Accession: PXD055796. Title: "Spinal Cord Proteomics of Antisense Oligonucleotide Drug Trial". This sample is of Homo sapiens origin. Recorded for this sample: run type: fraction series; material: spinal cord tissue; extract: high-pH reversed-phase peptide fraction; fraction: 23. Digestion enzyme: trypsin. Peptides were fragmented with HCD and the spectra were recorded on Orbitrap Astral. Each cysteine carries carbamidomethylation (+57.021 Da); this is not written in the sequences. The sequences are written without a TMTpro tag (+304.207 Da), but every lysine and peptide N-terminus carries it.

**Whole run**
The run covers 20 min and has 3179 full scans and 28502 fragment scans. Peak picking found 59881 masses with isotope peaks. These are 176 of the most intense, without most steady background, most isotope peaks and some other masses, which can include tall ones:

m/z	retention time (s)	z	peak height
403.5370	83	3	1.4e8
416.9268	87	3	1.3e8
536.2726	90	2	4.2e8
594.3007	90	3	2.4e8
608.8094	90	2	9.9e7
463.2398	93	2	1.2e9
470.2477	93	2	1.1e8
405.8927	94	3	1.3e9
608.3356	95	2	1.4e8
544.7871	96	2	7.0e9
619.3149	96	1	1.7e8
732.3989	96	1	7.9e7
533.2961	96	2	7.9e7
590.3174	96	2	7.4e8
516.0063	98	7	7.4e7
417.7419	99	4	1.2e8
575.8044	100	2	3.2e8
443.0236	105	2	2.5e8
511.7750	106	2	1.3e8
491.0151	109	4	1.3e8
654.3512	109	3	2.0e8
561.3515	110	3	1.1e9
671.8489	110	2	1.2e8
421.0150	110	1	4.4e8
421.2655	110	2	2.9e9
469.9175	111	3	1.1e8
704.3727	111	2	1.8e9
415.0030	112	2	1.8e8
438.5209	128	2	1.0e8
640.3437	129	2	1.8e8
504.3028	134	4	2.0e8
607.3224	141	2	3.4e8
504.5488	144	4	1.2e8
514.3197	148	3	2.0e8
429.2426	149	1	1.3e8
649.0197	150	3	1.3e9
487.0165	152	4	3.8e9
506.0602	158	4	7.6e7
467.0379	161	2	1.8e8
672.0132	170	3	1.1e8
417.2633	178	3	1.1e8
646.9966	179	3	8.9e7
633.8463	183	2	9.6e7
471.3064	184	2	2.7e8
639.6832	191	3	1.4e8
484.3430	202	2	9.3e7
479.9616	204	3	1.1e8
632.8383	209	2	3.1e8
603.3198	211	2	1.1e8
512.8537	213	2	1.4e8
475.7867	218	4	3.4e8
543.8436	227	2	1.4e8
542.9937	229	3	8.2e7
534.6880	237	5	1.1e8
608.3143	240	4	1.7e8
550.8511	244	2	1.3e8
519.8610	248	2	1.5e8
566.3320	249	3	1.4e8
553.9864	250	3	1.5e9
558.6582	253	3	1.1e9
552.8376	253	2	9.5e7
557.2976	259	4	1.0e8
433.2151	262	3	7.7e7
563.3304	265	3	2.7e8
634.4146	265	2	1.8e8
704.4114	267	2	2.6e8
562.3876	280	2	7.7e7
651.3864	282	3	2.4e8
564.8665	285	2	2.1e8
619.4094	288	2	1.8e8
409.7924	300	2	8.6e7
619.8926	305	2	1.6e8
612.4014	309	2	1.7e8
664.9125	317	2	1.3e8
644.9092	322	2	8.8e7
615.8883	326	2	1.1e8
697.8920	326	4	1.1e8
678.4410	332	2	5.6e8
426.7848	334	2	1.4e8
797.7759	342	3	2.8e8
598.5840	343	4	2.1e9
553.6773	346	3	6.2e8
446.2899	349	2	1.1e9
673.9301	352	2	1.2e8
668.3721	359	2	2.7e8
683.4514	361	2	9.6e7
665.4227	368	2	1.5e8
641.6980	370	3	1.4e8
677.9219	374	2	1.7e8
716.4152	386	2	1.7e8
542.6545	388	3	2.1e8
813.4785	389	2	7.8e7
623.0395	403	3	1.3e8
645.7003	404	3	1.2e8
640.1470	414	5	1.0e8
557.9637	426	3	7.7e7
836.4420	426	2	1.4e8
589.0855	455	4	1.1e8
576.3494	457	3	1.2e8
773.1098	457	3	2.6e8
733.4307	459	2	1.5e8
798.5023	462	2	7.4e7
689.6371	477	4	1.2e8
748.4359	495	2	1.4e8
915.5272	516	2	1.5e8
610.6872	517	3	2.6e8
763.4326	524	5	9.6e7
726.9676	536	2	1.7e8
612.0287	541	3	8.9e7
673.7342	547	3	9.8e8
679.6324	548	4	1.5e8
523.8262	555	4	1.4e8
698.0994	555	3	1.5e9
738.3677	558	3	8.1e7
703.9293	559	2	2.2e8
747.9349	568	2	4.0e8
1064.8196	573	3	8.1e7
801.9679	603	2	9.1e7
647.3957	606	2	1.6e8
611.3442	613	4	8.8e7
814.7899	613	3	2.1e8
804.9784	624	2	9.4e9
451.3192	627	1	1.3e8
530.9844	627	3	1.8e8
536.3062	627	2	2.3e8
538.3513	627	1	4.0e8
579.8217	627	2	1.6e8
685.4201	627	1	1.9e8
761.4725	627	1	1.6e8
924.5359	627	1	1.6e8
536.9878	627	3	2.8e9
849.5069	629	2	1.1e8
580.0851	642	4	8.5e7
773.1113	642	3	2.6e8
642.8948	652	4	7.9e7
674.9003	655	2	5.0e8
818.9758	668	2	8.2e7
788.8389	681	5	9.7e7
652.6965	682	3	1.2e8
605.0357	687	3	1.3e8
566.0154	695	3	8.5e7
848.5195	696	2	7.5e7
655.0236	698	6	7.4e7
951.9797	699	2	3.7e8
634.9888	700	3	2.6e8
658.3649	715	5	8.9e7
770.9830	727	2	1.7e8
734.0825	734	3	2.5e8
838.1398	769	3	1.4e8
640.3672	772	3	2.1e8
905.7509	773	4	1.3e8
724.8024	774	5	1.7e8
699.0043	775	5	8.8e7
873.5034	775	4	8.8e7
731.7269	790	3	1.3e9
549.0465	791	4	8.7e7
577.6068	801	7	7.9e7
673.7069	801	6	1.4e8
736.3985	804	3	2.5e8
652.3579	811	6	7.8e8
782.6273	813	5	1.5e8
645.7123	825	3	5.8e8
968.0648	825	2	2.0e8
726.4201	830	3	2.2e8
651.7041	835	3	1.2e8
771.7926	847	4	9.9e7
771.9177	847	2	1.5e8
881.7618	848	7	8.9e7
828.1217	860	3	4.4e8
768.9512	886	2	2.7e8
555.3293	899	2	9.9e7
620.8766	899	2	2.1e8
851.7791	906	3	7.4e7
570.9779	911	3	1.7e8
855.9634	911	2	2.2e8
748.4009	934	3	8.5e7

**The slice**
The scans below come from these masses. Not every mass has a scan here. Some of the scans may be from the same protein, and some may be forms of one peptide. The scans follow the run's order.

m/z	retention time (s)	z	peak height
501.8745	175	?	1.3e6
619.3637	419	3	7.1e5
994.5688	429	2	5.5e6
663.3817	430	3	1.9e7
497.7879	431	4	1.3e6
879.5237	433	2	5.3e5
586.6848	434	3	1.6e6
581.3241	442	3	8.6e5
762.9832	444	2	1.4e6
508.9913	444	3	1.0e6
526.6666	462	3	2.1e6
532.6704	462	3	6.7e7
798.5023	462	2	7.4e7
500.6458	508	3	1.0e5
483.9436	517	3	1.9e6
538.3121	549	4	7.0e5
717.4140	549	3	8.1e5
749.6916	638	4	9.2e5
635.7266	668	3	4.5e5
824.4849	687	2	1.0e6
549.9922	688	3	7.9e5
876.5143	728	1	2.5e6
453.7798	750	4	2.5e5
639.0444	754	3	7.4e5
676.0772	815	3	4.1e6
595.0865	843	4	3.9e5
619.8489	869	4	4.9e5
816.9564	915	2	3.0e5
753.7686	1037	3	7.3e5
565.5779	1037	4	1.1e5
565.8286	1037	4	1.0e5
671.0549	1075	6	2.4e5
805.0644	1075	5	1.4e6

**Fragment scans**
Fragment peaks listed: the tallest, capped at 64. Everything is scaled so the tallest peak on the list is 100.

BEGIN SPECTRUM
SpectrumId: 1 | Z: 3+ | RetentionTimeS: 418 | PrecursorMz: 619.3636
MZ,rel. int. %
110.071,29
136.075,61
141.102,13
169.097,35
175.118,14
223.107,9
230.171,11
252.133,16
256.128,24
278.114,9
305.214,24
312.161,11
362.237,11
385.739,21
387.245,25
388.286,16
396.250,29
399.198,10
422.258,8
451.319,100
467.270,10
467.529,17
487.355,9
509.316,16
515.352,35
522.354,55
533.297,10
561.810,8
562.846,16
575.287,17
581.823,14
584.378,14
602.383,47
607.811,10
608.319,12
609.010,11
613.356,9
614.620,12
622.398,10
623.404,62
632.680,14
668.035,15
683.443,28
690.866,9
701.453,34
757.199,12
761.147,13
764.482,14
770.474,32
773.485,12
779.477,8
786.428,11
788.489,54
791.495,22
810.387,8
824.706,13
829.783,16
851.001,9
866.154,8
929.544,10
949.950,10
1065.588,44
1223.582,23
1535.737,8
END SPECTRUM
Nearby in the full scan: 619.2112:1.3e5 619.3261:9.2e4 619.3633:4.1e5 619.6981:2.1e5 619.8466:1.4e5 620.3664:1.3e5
Likeliest peptide: PISVSYNPATAK
Reliability: very strong
From: Carbonic anhydrase 1 (CA1, P00915)
Matched peaks: Y immonium (136.08) | int(PA-CO) (141.10) | int(PA) (169.10) | int(YN) (278.11) | cleaved tag (305.21) | y5-H2O++ (387.25) | y5++ (396.25) | y1+ (451.32) | a2+ (487.36) | b2+ (515.35) | y2+ (522.35) | b3-H2O+ (584.38) | b3+ (602.38) | prec-H2O+++ (613.36) | y3+ (623.40) | b4-H2O+ (683.44) | b4+ (701.45) | b5-H2O+ (770.47) | y5-H2O+ (773.49) | b5+ (788.49) | y5+ (791.50) | b7+ (1065.59)

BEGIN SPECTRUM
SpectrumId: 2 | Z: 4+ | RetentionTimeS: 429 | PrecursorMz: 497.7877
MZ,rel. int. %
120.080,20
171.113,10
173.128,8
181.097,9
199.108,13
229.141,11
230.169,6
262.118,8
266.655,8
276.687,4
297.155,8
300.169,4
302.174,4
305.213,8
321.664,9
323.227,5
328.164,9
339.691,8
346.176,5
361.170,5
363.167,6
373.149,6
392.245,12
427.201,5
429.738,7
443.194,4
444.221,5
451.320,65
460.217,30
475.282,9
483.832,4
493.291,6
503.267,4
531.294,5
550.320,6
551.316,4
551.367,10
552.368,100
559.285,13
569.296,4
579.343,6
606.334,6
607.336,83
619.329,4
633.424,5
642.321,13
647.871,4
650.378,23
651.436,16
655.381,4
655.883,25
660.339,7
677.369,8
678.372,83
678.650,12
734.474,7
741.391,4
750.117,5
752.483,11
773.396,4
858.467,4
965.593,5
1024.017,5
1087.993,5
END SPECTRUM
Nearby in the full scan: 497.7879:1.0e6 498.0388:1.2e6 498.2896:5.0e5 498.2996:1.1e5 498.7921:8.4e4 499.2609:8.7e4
Likeliest peptide: STGGAPTFNVTVTK
Reliability: very strong
From: Profilin-1 (PFN1, P07737)
Matched peaks: F immonium (120.08) | int(PT-CO) (171.11) | int(PT-H2O) (181.10) | int(PT) (199.11) | int(FN) (262.12) | y2++ (276.69) | cleaved tag (305.21) | int(PTF-H2O) (328.16) | int(PTF) (346.18) | int(TFN) (363.17) | b1+ (392.25) | y1+ (451.32) | int(PTFN) (460.22) | b2-H2O+ (475.28) | b2+ (493.29) | b3+ (550.32) | y2+ (552.37) | int(PTFNV) (559.29) | a4+ (579.34) | b4+ (607.34) | y3-H2O+ (633.42) | a5+ (650.38) | y3+ (651.44) | y9++ (655.88) | int(PTFNVT) (660.34) | b5+ (678.37) | y4-H2O+ (734.47) | y4+ (752.48) | b7-H2O+ (858.47) | y6+ (965.59)

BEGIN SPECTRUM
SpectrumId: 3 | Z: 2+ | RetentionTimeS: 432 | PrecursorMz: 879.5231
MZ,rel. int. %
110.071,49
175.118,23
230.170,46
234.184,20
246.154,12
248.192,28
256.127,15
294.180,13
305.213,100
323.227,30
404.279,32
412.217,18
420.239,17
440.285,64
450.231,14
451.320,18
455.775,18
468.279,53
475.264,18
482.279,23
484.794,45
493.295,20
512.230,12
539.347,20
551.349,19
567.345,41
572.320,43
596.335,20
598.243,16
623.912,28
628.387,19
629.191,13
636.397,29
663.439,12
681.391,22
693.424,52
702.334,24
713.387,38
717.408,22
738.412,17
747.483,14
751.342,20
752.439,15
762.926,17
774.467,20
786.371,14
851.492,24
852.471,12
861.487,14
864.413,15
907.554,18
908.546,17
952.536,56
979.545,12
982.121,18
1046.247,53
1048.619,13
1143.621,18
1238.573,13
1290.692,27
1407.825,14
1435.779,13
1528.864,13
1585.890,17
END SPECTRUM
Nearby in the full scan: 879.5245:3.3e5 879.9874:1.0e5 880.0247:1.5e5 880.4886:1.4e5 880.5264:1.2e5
Likeliest peptide: YVNGLTLGGQK
Reliability: very strong
From: Profilin-1 (PFN1, P07737)
Matched peaks: cleaved tag (305.21) | a1+ (440.29) | y1+ (451.32) | b1+ (468.28) | a2+ (539.35) | b2+ (567.35) | y3+ (636.40) | b3+ (681.39) | y4+ (693.42) | b4+ (738.41) | b5+ (851.49) | y6+ (907.55) | b6+ (952.54) | b10-NH3+ (1290.69)

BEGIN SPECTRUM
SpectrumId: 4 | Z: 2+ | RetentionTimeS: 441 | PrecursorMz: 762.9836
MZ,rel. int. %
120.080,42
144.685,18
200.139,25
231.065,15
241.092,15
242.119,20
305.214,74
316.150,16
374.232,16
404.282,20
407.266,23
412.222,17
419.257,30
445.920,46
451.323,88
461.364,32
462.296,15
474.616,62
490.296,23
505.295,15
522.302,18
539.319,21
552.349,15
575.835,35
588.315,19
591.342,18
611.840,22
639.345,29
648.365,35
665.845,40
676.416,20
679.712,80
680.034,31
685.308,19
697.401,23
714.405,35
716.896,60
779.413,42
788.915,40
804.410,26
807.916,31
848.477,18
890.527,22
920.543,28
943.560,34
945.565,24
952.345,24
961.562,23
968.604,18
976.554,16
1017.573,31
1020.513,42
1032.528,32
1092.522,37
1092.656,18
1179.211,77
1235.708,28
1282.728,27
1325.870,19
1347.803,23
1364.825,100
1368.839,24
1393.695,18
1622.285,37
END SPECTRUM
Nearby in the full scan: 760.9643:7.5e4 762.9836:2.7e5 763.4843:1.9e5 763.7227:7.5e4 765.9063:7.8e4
Likeliest peptide: NATGISLIK
Reliability: strong
From: Glycerol-3-phosphate dehydrogenase [NAD(+)], cytoplasmic (GPD1, P21695)
Matched peaks: cleaved tag (305.21) | b1+ (419.26) | y1+ (451.32) | a2+ (462.30) | b2+ (490.30) | b3+ (591.34) | b4+ (648.37) | b6+ (848.48) | b7-H2O+ (943.56) | b7+ (961.56)

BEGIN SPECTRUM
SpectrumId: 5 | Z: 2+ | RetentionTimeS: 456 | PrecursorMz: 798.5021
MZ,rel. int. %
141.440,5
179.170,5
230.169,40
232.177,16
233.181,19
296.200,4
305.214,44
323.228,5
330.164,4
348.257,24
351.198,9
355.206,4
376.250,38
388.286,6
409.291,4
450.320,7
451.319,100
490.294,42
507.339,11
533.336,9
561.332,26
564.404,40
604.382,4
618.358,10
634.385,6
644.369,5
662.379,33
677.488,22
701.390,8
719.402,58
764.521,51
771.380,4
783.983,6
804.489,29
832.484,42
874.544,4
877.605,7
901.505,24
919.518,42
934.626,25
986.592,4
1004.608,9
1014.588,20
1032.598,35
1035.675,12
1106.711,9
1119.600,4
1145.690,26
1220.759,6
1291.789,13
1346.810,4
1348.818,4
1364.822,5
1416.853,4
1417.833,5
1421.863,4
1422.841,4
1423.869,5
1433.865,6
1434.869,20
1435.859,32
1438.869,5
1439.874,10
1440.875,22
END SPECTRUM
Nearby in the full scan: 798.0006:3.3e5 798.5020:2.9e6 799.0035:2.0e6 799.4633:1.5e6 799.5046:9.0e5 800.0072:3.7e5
Compared with scan 4, this peptide measures about 71.04 Da heavier. Shared peaks include scan 4's y1+. Shifted by that mass: that scan's b1+ to 490.29 (b2+ here), b2+ to 561.33 (b3+ here), b3+ to 662.38 (b4+ here), b4+ to 719.40 (b5+ here), b6+ to 919.52 (b7+ here).
Likeliest peptide: ANATGISLIK
Reliability: very strong
From: Glycerol-3-phosphate dehydrogenase [NAD(+)], cytoplasmic (GPD1, P21695)
Matched peaks: cleaved tag (305.21) | a1+ (348.26) | b1+ (376.25) | y1+ (451.32) | b2+ (490.29) | a3+ (533.34) | b3+ (561.33) | y2+ (564.40) | a4+ (634.39) | b4-H2O+ (644.37) | b4+ (662.38) | y3+ (677.49) | b5-H2O+ (701.39) | b5+ (719.40) | y4+ (764.52) | a6+ (804.49) | b6+ (832.48) | y5+ (877.61) | b7-H2O+ (901.51) | b7+ (919.52) | y6+ (934.63) | a8+ (1004.61) | b8-H2O+ (1014.59) | b8+ (1032.60) | y7+ (1035.68) | y8+ (1106.71) | b9+ (1145.69) | y9+ (1220.76)

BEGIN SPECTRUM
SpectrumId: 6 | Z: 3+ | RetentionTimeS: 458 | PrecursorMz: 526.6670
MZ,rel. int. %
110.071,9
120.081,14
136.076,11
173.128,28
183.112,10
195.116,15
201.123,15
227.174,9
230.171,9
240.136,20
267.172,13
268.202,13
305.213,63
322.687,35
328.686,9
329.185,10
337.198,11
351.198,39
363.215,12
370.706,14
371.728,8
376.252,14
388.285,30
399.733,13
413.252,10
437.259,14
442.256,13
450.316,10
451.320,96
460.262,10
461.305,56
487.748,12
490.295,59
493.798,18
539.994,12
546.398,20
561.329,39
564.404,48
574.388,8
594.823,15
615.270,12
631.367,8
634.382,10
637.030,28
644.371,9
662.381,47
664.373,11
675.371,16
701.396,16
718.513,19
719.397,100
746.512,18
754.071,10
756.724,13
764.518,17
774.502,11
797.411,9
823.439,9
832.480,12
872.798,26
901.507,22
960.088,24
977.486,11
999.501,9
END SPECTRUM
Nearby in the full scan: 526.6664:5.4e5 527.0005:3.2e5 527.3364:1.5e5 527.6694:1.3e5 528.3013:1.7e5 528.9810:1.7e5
Relative to scan 5, the neutral mass is about 18.01 Da lighter. Recurring here: that scan's b1+, b2+, b3+, b4+, b5+, b6+, y1+ and y2+. Moved by the same mass: scan 5's b7+ to 901.51, y4+ to 746.51.
Likeliest peptide: ANATGIS[-18.0106]LIK
Reliability: moderate
From: Glycerol-3-phosphate dehydrogenase [NAD(+)], cytoplasmic (GPD1, P21695), if the peptide is right
Matched peaks: int(GIS[-18.0106]) (240.14) | cleaved tag (305.21) | b1+ (376.25) | y1+ (451.32) | b2+ (490.30) | b3+ (561.33) | y2+ (564.40) | a4+ (634.38) | b4-H2O+ (644.37) | b4+ (662.38) | b5-H2O+ (701.40) | b5+ (719.40) | y4+ (746.51) | b6+ (832.48) | b7+ (901.51)

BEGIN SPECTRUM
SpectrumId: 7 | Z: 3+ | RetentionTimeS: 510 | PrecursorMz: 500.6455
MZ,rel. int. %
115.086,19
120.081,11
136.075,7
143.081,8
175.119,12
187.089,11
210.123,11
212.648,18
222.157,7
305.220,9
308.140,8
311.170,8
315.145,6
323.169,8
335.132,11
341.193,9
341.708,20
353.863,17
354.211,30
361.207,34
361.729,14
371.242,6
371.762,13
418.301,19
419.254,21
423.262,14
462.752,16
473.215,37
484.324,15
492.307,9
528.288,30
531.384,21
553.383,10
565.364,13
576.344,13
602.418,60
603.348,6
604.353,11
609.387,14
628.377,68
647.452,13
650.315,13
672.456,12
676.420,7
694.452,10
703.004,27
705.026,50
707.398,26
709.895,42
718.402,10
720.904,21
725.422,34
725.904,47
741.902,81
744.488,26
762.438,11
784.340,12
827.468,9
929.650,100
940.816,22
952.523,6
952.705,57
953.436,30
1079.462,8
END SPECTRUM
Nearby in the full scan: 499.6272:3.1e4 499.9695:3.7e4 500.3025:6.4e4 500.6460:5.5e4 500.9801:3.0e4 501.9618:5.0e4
Likeliest peptide: LIAAAQSGLPVR
Reliability: very strong
From: RalBP1-associated Eps domain-containing protein 2 (REPS2, Q8NFH8)
Matched peaks: y1+ (175.12) | y3-NH3+ (354.21) | y3+ (371.24) | b1+ (418.30) | y4+ (484.32) | b2+ (531.38) | b3+ (602.42) | y6+ (628.38) | b5+ (744.49) | y8+ (827.47) | y10-NH3+ (952.52)

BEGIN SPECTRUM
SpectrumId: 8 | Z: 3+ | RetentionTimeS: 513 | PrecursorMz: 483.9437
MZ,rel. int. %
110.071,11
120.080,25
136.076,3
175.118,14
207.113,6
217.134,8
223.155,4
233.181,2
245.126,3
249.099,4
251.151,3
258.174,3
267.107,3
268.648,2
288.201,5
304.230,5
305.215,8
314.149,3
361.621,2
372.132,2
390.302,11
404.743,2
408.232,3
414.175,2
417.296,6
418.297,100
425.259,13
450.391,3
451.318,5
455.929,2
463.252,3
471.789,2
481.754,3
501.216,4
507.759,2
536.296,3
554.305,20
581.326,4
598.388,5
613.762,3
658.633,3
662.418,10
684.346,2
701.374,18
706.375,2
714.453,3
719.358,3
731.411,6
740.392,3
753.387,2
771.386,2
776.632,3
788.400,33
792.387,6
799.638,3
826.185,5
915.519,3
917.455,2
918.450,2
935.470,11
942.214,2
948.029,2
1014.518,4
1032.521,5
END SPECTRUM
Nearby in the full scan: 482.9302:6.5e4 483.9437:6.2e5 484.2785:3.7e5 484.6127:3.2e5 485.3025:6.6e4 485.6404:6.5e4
Likeliest peptide: LPFSFEHIR
Reliability: very strong
From: V-type proton ATPase 116 kDa subunit a 1 (ATP6V0A1, Q93050)
Matched peaks: H immonium (110.07) | F immonium (120.08) | y1+ (175.12) | int(PF-CO) (217.13) | int(HI-CO) (223.16) | int(PF) (245.13) | int(EH-H2O) (249.10) | int(HI) (251.15) | int(EH) (267.11) | y4-H2O++ (268.65) | y2+ (288.20) | cleaved tag (305.22) | a1+ (390.30) | y3-NH3+ (408.23) | int(FEH) (414.18) | b1+ (418.30) | y3+ (425.26) | y8-H2O++ (507.76) | y4-H2O+ (536.30) | y4+ (554.31) | b3+ (662.42) | y5-NH3+ (684.35) | y5+ (701.37) | y6+ (788.40) | y7-H2O+ (917.46) | y7-NH3+ (918.45) | y7+ (935.47) | y8-H2O+ (1014.52) | y8+ (1032.52)

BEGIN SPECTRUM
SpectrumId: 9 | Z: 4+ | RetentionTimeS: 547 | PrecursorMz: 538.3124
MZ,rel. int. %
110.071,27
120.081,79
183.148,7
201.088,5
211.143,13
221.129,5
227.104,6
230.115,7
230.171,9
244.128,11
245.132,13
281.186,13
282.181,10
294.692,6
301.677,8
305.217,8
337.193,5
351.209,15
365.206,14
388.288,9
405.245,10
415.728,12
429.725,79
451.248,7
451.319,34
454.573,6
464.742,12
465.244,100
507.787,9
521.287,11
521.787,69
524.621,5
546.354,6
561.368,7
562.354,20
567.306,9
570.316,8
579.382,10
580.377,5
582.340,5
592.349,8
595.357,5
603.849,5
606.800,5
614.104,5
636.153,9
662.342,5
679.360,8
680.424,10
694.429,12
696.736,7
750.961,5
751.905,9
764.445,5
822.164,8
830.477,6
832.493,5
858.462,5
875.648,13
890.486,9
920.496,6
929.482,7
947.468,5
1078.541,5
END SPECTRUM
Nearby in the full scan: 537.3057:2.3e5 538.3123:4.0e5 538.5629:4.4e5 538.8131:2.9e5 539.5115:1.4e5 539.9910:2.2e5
Likeliest peptide: MVGHEALPLAFTQK
Reliability: very strong
From: Immunoglobulin heavy constant alpha 1 (IGHA1, P01876) (or a close relative)
Matched peaks: H immonium (110.07) | F immonium (120.08) | int(LP-CO) (183.15) | int(EA) (201.09) | int(LP) (211.14) | int(TQ) (230.12) | int(ALP) (282.18) | b4++ (365.21) | y4-H2O++ (405.25) | b5++ (429.73) | y1+ (451.32) | b6++ (465.24) | b7++ (521.79) | y2-H2O+ (561.37) | y2-NH3+ (562.35) | b8++ (570.32) | y2+ (579.38) | b3+ (592.35) | y3+ (680.42) | b6+ (929.48)

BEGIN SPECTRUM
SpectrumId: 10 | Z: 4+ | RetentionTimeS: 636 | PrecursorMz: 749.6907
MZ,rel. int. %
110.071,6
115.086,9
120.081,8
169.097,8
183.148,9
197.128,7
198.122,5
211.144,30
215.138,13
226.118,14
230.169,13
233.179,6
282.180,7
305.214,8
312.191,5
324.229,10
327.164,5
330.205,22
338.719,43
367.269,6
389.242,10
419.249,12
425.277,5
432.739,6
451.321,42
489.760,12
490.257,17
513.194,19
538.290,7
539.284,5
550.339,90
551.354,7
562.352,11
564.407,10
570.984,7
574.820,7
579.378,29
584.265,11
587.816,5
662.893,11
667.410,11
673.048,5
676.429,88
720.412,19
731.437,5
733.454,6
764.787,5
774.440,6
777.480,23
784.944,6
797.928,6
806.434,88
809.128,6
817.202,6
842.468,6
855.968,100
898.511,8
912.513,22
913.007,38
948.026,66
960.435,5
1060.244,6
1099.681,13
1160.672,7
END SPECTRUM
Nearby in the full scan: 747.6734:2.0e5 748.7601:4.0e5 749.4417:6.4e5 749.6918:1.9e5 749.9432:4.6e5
Likeliest peptide: NFTKPQDGDVIAPLITPQK with an M+1 precursor
Reliability: very strong
From: Deoxynucleoside triphosphate triphosphohydrolase SAMHD1 (SAMHD1, Q9Y3Z3)
Matched peaks: F immonium (120.08) | int(AP) (169.10) | int(PL-CO) (183.15) | int(IT-H2O) (197.13) | int(PQ-CO) (198.12) | int(PL) (211.14) | int(IT) (215.14) | int(PQ) (226.12) | int(IAP) (282.18) | cleaved tag (305.21) | int(ITP) (312.19) | int(PLI) (324.23) | int(TPQ) (327.16) | y3-NH3++ (330.21) | y3++ (338.72) | y4++ (389.24) | b1+ (419.25) | int(PLIT) (425.28) | y1+ (451.32) | int(PQDGD) (513.19) | b4++ (550.34) | y2-NH3+ (562.35) | y2+ (579.38) | b6++ (662.89) | y3+ (676.43) | b7++ (720.41) | y4+ (777.48) | b9-NH3++ (797.93) | b9++ (806.43) | b10++ (855.97) | b11++ (912.51) | b11++ M+1 (913.01) | b12++ (948.03) | b4+ (1099.68)

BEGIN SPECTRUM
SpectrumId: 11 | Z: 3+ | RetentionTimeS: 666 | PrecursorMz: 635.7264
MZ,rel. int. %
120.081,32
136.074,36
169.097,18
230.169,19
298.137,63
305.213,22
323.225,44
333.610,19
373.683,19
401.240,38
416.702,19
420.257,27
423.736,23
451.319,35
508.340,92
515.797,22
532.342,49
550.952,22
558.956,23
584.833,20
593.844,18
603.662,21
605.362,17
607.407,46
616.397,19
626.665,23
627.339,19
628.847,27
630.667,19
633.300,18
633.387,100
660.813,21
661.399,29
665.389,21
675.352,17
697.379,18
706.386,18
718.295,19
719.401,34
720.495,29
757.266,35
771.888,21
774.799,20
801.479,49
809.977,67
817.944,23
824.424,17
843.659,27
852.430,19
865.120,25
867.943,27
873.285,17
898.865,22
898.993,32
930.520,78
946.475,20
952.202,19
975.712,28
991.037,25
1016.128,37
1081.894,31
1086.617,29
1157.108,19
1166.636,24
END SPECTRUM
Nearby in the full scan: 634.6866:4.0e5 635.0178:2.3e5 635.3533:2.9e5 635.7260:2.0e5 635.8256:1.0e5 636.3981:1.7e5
Likeliest peptide: NITPAEVGVLVGK
Reliability: very strong
From: Profilin-1 (PFN1, P07737)
Matched peaks: int(PAE) (298.14) | cleaved tag (305.21) | y1+ (451.32) | y2+ (508.34) | b2+ (532.34) | y3+ (607.41) | b3+ (633.39) | y4+ (720.50) | b5+ (801.48) | b6+ (930.52) | b8+ (1086.62)

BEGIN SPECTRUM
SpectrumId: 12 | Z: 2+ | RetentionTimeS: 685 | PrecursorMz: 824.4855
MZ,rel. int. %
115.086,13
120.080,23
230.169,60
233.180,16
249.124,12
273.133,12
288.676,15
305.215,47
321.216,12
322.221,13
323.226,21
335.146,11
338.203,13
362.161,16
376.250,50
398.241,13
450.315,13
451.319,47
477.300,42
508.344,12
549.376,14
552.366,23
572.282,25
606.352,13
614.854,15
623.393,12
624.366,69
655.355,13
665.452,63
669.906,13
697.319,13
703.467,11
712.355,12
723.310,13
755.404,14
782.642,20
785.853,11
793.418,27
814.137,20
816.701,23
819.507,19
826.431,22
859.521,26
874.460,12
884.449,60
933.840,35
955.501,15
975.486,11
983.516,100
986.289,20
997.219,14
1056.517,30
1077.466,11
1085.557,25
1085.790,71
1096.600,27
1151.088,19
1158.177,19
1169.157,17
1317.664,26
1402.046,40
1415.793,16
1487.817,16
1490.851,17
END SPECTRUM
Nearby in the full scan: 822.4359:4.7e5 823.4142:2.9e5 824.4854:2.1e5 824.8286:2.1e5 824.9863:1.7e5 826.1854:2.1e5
Likeliest peptide: ATFMEVLTK
Reliability: very strong
From: Neurofibromin (NF1, P21359)
Matched peaks: F immonium (120.08) | cleaved tag (305.22) | b1+ (376.25) | y1+ (451.32) | b2+ (477.30) | y2+ (552.37) | b3-H2O+ (606.35) | b3+ (624.37) | y3+ (665.45) | b4+ (755.40) | b5+ (884.45) | b6+ (983.52) | b7+ (1096.60)

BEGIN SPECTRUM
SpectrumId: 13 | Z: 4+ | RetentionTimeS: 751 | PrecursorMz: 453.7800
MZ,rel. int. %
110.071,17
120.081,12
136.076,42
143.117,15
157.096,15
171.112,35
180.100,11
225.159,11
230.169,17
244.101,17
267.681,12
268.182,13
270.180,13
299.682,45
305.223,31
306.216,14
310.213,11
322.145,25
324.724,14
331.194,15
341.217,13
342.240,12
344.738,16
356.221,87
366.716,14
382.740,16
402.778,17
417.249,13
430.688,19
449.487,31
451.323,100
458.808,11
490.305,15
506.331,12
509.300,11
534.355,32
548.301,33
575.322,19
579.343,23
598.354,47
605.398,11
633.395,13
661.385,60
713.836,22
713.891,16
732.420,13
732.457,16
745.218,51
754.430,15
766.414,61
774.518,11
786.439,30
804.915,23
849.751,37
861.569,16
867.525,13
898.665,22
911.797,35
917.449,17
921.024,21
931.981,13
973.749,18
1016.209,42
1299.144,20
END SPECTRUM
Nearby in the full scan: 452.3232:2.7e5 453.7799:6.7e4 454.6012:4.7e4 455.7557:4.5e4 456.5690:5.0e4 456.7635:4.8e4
Likeliest peptide: ADGLAVIGVLM[+15.9949]K with an M+1 precursor
Reliability: very strong
From: Carbonic anhydrase 1 (CA1, P00915)
Matched peaks: y2-CH4SO++ (267.68) | y2-CH4SO++ M+1 (268.18) | int(VIG) (270.18) | y2++ (299.68) | int(GLAV) (341.22) | y3++ (356.22) | y1+ (451.32) | y2-CH4SO+ (534.36) | b3+ (548.30) | y2+ (598.35) | b4+ (661.39) | b5+ (732.42) | y5+ (867.53)

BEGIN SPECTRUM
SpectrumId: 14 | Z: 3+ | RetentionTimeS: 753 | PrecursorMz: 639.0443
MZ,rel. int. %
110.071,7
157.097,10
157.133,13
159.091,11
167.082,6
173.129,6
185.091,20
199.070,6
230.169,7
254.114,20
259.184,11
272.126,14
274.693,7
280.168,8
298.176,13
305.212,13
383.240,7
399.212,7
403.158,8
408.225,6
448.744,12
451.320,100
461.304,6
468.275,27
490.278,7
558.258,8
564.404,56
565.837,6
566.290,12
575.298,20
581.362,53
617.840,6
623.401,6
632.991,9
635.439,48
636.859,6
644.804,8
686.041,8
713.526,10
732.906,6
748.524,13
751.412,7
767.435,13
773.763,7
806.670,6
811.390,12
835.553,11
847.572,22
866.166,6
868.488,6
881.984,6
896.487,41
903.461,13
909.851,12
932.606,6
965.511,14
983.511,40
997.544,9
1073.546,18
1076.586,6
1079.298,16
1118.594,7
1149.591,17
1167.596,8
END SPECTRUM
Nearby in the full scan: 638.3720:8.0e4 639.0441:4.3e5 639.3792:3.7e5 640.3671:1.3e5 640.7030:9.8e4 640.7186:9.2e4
Likeliest peptide: YLWESPSLAIK
Reliability: very strong
From: Elongator complex protein 1 (ELP1, O95163)
Matched peaks: int(SP-CO) (157.10) | W immonium (159.09) | int(SP-H2O) (167.08) | int(SP) (185.09) | int(PSL) (298.18) | cleaved tag (305.21) | int(WES) (403.16) | y1+ (451.32) | b1+ (468.28) | y2+ (564.40) | y8-H2O++ (565.84) | b2+ (581.36) | y3+ (635.44) | y4+ (748.52) | b3+ (767.44) | y5+ (835.55) | a4+ (868.49) | b4+ (896.49) | y6+ (932.61) | b5-H2O+ (965.51) | b5+ (983.51) | b7-H2O+ (1149.59) | b7+ (1167.60)

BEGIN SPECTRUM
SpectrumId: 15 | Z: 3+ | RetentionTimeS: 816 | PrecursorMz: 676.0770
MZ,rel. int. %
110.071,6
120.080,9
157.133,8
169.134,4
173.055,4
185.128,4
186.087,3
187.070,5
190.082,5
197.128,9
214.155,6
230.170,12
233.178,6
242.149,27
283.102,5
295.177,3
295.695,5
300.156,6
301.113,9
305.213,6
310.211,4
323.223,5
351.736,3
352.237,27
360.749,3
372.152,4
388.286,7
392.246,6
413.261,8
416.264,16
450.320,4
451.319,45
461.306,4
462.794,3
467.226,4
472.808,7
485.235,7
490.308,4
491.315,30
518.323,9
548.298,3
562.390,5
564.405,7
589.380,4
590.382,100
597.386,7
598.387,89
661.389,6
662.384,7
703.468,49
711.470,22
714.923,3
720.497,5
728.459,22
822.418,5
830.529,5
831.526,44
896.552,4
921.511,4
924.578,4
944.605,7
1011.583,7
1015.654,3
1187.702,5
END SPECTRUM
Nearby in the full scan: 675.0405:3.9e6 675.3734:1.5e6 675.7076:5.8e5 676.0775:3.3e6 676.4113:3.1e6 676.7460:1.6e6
Likeliest peptide: SVVLQLADGQIFK
Reliability: very strong
From: Elongator complex protein 1 (ELP1, O95163)
Matched peaks: F immonium (120.08) | int(LA-CO) (157.13) | int(DG) (173.06) | int(LA) (185.13) | int(GQ) (186.09) | int(AD) (187.07) | int(LQ-CO) (214.16) | int(LQ) (242.15) | int(LAD) (300.16) | int(DGQ) (301.11) | cleaved tag (305.21) | int(ADGQ) (372.15) | b1+ (392.25) | y1+ (451.32) | b2+ (491.32) | a3+ (562.39) | b3+ (590.38) | y2+ (598.39) | y9++ (662.38) | b4+ (703.47) | y3+ (711.47) | b5+ (831.53) | y5+ (896.55) | b6+ (944.61) | y6+ (1011.58) | b7+ (1015.65) | b9+ (1187.70)

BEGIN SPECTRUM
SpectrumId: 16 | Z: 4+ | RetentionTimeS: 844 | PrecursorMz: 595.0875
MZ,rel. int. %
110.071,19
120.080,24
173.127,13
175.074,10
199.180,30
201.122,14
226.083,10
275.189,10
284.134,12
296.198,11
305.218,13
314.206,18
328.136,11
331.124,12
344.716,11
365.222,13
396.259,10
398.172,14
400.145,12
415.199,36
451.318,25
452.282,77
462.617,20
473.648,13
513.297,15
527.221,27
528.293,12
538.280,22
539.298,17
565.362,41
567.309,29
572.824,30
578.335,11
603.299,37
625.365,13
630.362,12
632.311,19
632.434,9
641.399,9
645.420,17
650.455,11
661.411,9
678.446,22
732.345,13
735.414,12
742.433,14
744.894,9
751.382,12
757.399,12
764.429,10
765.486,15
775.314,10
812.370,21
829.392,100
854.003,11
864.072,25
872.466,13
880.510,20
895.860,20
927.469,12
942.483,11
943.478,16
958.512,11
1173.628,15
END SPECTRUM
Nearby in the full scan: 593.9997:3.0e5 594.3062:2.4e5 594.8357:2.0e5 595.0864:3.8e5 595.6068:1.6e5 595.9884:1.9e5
Likeliest peptide: FLLSDQSLLLLPEYHQR with an M+1 precursor
Reliability: very strong
From: Superkiller complex protein 2 (SKIC2, Q15477)
Matched peaks: H immonium (110.07) | F immonium (120.08) | int(LLS-H2O) (296.20) | int(LLS) (314.21) | int(SDQ) (331.12) | y6++ (415.20) | b1+ (452.28) | int(PEYH) (527.22) | y8++ (528.29) | b2+ (565.36) | y4+ (603.30) | a3+ (650.46) | b3+ (678.45) | y5+ (732.35) | b4+ (765.49) | y6-NH3+ (812.37) | y6+ (829.39) | b5+ (880.51) | y7+ (942.48) | y7+ M+1 (943.48)

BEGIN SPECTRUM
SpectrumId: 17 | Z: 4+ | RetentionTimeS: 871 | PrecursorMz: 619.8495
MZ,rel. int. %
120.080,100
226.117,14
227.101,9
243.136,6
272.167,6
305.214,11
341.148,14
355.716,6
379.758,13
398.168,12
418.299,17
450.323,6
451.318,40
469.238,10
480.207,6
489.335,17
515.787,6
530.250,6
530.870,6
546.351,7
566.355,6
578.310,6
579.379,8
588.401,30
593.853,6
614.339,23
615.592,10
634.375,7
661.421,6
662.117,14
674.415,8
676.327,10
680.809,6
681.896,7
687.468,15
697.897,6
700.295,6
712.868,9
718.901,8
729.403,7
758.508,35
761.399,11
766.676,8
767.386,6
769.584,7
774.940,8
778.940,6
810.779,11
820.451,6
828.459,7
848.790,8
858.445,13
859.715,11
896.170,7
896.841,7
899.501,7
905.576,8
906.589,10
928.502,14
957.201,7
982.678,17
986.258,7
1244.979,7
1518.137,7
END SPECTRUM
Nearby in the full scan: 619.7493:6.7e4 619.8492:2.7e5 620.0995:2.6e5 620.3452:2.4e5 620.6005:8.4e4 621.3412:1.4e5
Likeliest peptide: IAVVAFFPENGVSDFQK
Reliability: very strong
From: Threonine synthase-like 1 (THNSL1, Q8IYQ7)
Matched peaks: F immonium (120.08) | int(PE) (227.10) | cleaved tag (305.21) | int(PENG) (398.17) | b1+ (418.30) | y1+ (451.32) | b2+ (489.34) | y2+ (579.38) | b3+ (588.40) | prec-NH3++++ (615.59) | b4+ (687.47) | y10++ (712.87) | b5+ (758.51) | b6+ (905.58) | y5+ (928.50)

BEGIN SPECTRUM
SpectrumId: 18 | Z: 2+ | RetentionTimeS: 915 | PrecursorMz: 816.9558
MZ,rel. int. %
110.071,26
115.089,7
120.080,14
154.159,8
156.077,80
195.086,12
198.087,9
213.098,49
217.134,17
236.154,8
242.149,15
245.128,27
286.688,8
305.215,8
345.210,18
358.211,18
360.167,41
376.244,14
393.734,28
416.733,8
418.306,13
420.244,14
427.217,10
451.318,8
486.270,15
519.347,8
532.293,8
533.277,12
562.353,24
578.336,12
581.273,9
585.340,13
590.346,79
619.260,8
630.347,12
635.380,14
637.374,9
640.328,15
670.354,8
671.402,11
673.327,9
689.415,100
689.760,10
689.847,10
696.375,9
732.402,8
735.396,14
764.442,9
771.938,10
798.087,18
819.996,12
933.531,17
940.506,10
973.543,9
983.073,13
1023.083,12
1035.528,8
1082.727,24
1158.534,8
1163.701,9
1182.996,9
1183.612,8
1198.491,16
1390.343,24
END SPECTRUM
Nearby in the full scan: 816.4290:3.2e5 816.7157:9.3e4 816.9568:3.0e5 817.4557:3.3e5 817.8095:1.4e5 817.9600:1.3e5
Likeliest peptide: DGIVPFLQVFGH
Reliability: very strong
From: Solute carrier family 12 member 5 (SLC12A5, Q9H2X9) (or a close relative)
Matched peaks: H immonium (110.07) | F immonium (120.08) | y1+ (156.08) | y2-H2O+ (195.09) | y2+ (213.10) | int(PF-CO) (217.13) | int(LQ) (242.15) | int(PF) (245.13) | cleaved tag (305.22) | int(PFL) (358.21) | y3+ (360.17) | b1+ (420.24) | int(PFLQ) (486.27) | a3+ (562.35) | int(PFLQV) (585.34) | b3+ (590.35) | b4-H2O+ (671.40) | b4+ (689.42) | b6+ (933.53)

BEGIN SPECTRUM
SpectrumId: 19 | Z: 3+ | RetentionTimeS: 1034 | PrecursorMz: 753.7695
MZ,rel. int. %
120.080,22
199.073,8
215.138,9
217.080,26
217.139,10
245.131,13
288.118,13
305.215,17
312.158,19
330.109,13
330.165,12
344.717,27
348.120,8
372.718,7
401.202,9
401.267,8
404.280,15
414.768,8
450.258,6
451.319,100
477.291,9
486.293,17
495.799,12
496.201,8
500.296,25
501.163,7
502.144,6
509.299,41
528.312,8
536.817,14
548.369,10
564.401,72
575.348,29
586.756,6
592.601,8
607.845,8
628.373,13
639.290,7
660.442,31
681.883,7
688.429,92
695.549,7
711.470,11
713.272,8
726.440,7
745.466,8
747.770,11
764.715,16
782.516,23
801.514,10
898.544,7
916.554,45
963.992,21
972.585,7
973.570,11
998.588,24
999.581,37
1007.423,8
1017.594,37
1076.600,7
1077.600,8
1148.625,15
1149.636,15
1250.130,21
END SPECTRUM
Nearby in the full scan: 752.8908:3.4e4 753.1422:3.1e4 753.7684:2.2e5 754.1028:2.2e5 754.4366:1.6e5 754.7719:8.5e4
Likeliest peptide: VGNIIDTMITDAFLK
Reliability: very strong
From: Deoxynucleoside triphosphate triphosphohydrolase SAMHD1 (SAMHD1, Q9Y3Z3)
Matched peaks: F immonium (120.08) | int(IT) (215.14) | int(DT) (217.08) | int(MI) (245.13) | int(TDA) (288.12) | cleaved tag (305.22) | int(DTM-H2O) (330.11) | int(IDT) (330.17) | int(DTM) (348.12) | int(ITDA) (401.20) | b1+ (404.28) | y1+ (451.32) | y2+ (564.40) | b3+ (575.35) | b4+ (688.43) | y3+ (711.47) | prec-H2O+++ (747.77) | y4+ (782.52) | b5+ (801.51) | b6-H2O+ (898.54) | b6+ (916.55) | y6+ (998.59) | b7-H2O+ (999.58) | b7+ (1017.59) | b8+ (1148.63) | b8+ M+1 (1149.64)

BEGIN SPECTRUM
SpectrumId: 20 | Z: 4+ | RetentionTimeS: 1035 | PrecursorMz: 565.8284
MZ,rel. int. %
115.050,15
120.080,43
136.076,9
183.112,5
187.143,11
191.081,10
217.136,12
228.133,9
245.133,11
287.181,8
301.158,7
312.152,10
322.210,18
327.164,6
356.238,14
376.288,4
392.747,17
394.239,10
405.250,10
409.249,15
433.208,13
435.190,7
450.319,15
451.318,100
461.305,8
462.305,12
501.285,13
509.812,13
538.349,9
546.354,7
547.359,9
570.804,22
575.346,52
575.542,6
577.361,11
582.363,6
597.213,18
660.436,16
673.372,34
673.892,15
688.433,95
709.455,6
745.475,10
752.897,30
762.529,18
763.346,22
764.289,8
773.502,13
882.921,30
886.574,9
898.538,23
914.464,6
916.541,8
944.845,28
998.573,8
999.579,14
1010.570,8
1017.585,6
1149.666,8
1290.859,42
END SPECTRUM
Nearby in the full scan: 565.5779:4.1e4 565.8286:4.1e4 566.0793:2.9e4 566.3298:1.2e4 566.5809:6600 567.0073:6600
Likeliest peptide: VGNIIDTMITDAFLK with an M+1 precursor
Reliability: very strong
From: Deoxynucleoside triphosphate triphosphohydrolase SAMHD1 (SAMHD1, Q9Y3Z3)
Matched peaks: F immonium (120.08) | y3++ (356.24) | a1+ (376.29) | y1+ (451.32) | b2+ (461.31) | a3+ (547.36) | b3+ (575.35) | a4+ (660.44) | b4+ (688.43) | b6-H2O+ (898.54) | b6+ (916.54) | y6+ (998.57) | b7-H2O+ (999.58) | b7+ (1017.59)

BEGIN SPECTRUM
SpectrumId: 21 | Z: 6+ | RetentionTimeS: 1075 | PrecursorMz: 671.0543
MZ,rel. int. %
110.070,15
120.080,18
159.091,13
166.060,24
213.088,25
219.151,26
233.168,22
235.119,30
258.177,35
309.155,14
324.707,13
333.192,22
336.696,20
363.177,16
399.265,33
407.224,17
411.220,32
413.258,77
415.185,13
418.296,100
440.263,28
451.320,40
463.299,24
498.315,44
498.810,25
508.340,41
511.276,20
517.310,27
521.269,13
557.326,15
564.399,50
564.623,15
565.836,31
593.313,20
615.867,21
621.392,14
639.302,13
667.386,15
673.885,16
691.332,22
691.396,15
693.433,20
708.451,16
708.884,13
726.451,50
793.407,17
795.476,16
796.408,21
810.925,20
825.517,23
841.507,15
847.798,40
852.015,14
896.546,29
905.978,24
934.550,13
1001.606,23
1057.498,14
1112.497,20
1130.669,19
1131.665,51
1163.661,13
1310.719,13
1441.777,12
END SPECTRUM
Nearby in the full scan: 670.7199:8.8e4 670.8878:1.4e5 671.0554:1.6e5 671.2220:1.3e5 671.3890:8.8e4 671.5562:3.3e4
Likeliest peptide: LPPNVVAVPDVVQAAEDADILIFVVPHQFIGK with an M+2 precursor
Reliability: strong
From: Glycerol-3-phosphate dehydrogenase [NAD(+)], cytoplasmic (GPD1, P21695)
Matched peaks: H immonium (110.07) | F immonium (120.08) | int(PPN) (309.16) | int(PHQ) (363.18) | int(DADI) (415.19) | b1+ (418.30) | y5-NH3++ (440.26) | y1+ (451.32) | y2+ (508.34) | y6++ (517.31) | y7-NH3++ (557.33) | y7++ (565.84) | b4+ (726.45) | b5+ (825.52) | y5+ (896.55) | y7+ (1130.67) | y7+ M+1 (1131.67)

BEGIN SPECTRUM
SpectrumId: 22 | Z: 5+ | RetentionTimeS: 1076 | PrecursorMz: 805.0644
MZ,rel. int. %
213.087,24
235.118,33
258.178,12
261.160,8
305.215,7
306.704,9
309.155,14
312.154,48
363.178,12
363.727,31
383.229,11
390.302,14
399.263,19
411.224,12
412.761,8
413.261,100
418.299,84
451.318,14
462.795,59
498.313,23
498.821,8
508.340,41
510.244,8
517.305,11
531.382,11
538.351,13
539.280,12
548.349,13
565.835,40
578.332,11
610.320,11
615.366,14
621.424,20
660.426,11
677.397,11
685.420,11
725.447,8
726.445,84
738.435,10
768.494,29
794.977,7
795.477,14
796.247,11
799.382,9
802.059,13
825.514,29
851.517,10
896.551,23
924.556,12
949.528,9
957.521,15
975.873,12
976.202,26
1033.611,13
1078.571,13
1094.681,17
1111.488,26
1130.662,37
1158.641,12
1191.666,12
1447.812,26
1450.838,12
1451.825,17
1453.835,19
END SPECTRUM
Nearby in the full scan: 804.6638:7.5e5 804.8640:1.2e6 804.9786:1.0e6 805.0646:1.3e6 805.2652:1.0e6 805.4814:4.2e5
Likeliest peptide: LPPNVVAVPDVVQAAEDADILIFVVPHQFIGK with an M+2 precursor
Reliability: very strong
From: Glycerol-3-phosphate dehydrogenase [NAD(+)], cytoplasmic (GPD1, P21695)
Matched peaks: cleaved tag (305.22) | int(PPN) (309.16) | int(VPD) (312.15) | int(PHQ) (363.18) | a1+ (390.30) | int(VPDV) (411.22) | b1+ (418.30) | y1+ (451.32) | y2+ (508.34) | int(PHQF) (510.24) | y6++ (517.31) | int(PDVVQ) (539.28) | y7++ (565.84) | int(PPNVVA) (578.33) | int(PDVVQA) (610.32) | y8++ (615.37) | y3+ (621.42) | b4+ (726.45) | y10++ (738.44) | y4+ (768.49) | y11++ (794.98) | y11++ M+1 (795.48) | b5+ (825.51) | y12++ (851.52) | y5+ (896.55) | y24+++ (975.87) | y24+++ M+1 (976.20) | y6+ (1033.61) | b8+ (1094.68) | y7+ (1130.66) | y18++ (1158.64)

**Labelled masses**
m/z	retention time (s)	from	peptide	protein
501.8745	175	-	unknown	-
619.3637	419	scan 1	PISVSYNPATAK	CA1
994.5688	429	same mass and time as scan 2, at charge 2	STGGAPTFNVTVTK	PFN1
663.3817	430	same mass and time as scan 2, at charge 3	STGGAPTFNVTVTK	PFN1
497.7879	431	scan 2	STGGAPTFNVTVTK	PFN1
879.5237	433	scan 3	YVNGLTLGGQK	PFN1
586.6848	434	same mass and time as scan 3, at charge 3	YVNGLTLGGQK	PFN1
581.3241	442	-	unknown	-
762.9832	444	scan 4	NATGISLIK	GPD1
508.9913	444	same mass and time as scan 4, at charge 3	NATGISLIK	GPD1
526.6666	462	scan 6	ANATGIS[-18.0106]LIK (uncertain)	GPD1, if the peptide is right
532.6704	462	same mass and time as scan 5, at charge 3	ANATGISLIK	GPD1
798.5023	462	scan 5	ANATGISLIK	GPD1
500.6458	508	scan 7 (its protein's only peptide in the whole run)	LIAAAQSGLPVR	REPS2 (rests on one peptide)
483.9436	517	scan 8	LPFSFEHIR	ATP6V0A1
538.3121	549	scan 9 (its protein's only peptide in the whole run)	MVGHEALPLAFTQK	IGHA1 (or a close relative) (rests on one peptide)
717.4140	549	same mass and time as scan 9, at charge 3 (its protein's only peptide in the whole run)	MVGHEALPLAFTQK	IGHA1 (or a close relative) (rests on one peptide)
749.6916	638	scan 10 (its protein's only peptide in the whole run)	NFTKPQDGDVIAPLITPQK with an M+1 precursor	SAMHD1 (rests on one peptide)
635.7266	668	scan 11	NITPAEVGVLVGK	PFN1
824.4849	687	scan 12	ATFMEVLTK	NF1
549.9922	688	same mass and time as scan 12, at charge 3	ATFMEVLTK	NF1
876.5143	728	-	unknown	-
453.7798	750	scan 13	ADGLAVIGVLM[+15.9949]K with an M+1 precursor	CA1
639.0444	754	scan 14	YLWESPSLAIK	ELP1
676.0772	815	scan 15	SVVLQLADGQIFK	ELP1
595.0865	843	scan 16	FLLSDQSLLLLPEYHQR with an M+1 precursor	SKIC2
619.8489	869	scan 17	IAVVAFFPENGVSDFQK	THNSL1
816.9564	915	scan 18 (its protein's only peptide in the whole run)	DGIVPFLQVFGH	SLC12A5 (or a close relative) (rests on one peptide)
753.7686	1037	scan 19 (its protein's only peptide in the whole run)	VGNIIDTMITDAFLK	SAMHD1 (rests on one peptide)
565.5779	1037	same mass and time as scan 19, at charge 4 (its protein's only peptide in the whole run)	VGNIIDTMITDAFLK	SAMHD1 (rests on one peptide)
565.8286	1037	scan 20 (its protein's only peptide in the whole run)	VGNIIDTMITDAFLK with an M+1 precursor	SAMHD1 (rests on one peptide)
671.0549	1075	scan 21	LPPNVVAVPDVVQAAEDADILIFVVPHQFIGK with an M+2 precursor	GPD1
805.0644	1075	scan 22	LPPNVVAVPDVVQAAEDADILIFVVPHQFIGK with an M+2 precursor	GPD1

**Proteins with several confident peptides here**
- Scans 1 and 13: 2 peptides of Carbonic anhydrase 1 (CA1, P00915). These scans cover residues 47-58 and 139-150 of its 261 residues.
- Scans 2, 3 and 11: 3 peptides of Profilin-1 (PFN1, P07737). These scans cover residues 42-54, 60-70 and 92-105 of its 140 residues.
- Scans 4, 5, 21 and 22: 3 peptides of Glycerol-3-phosphate dehydrogenase [NAD(+)], cytoplasmic (GPD1, P21695). These scans cover residues 69-100 and 111-120 of its 349 residues. Scan 6 may belong here too.
- Scans 10, 19 and 20: 2 peptides of Deoxynucleoside triphosphate triphosphohydrolase SAMHD1 (SAMHD1, Q9Y3Z3). These scans cover residues 378-392 and 577-595 of its 626 residues.
- Scans 14 and 15: 2 peptides of Elongator complex protein 1 (ELP1, O95163). These scans cover residues 568-591 of its 1332 residues.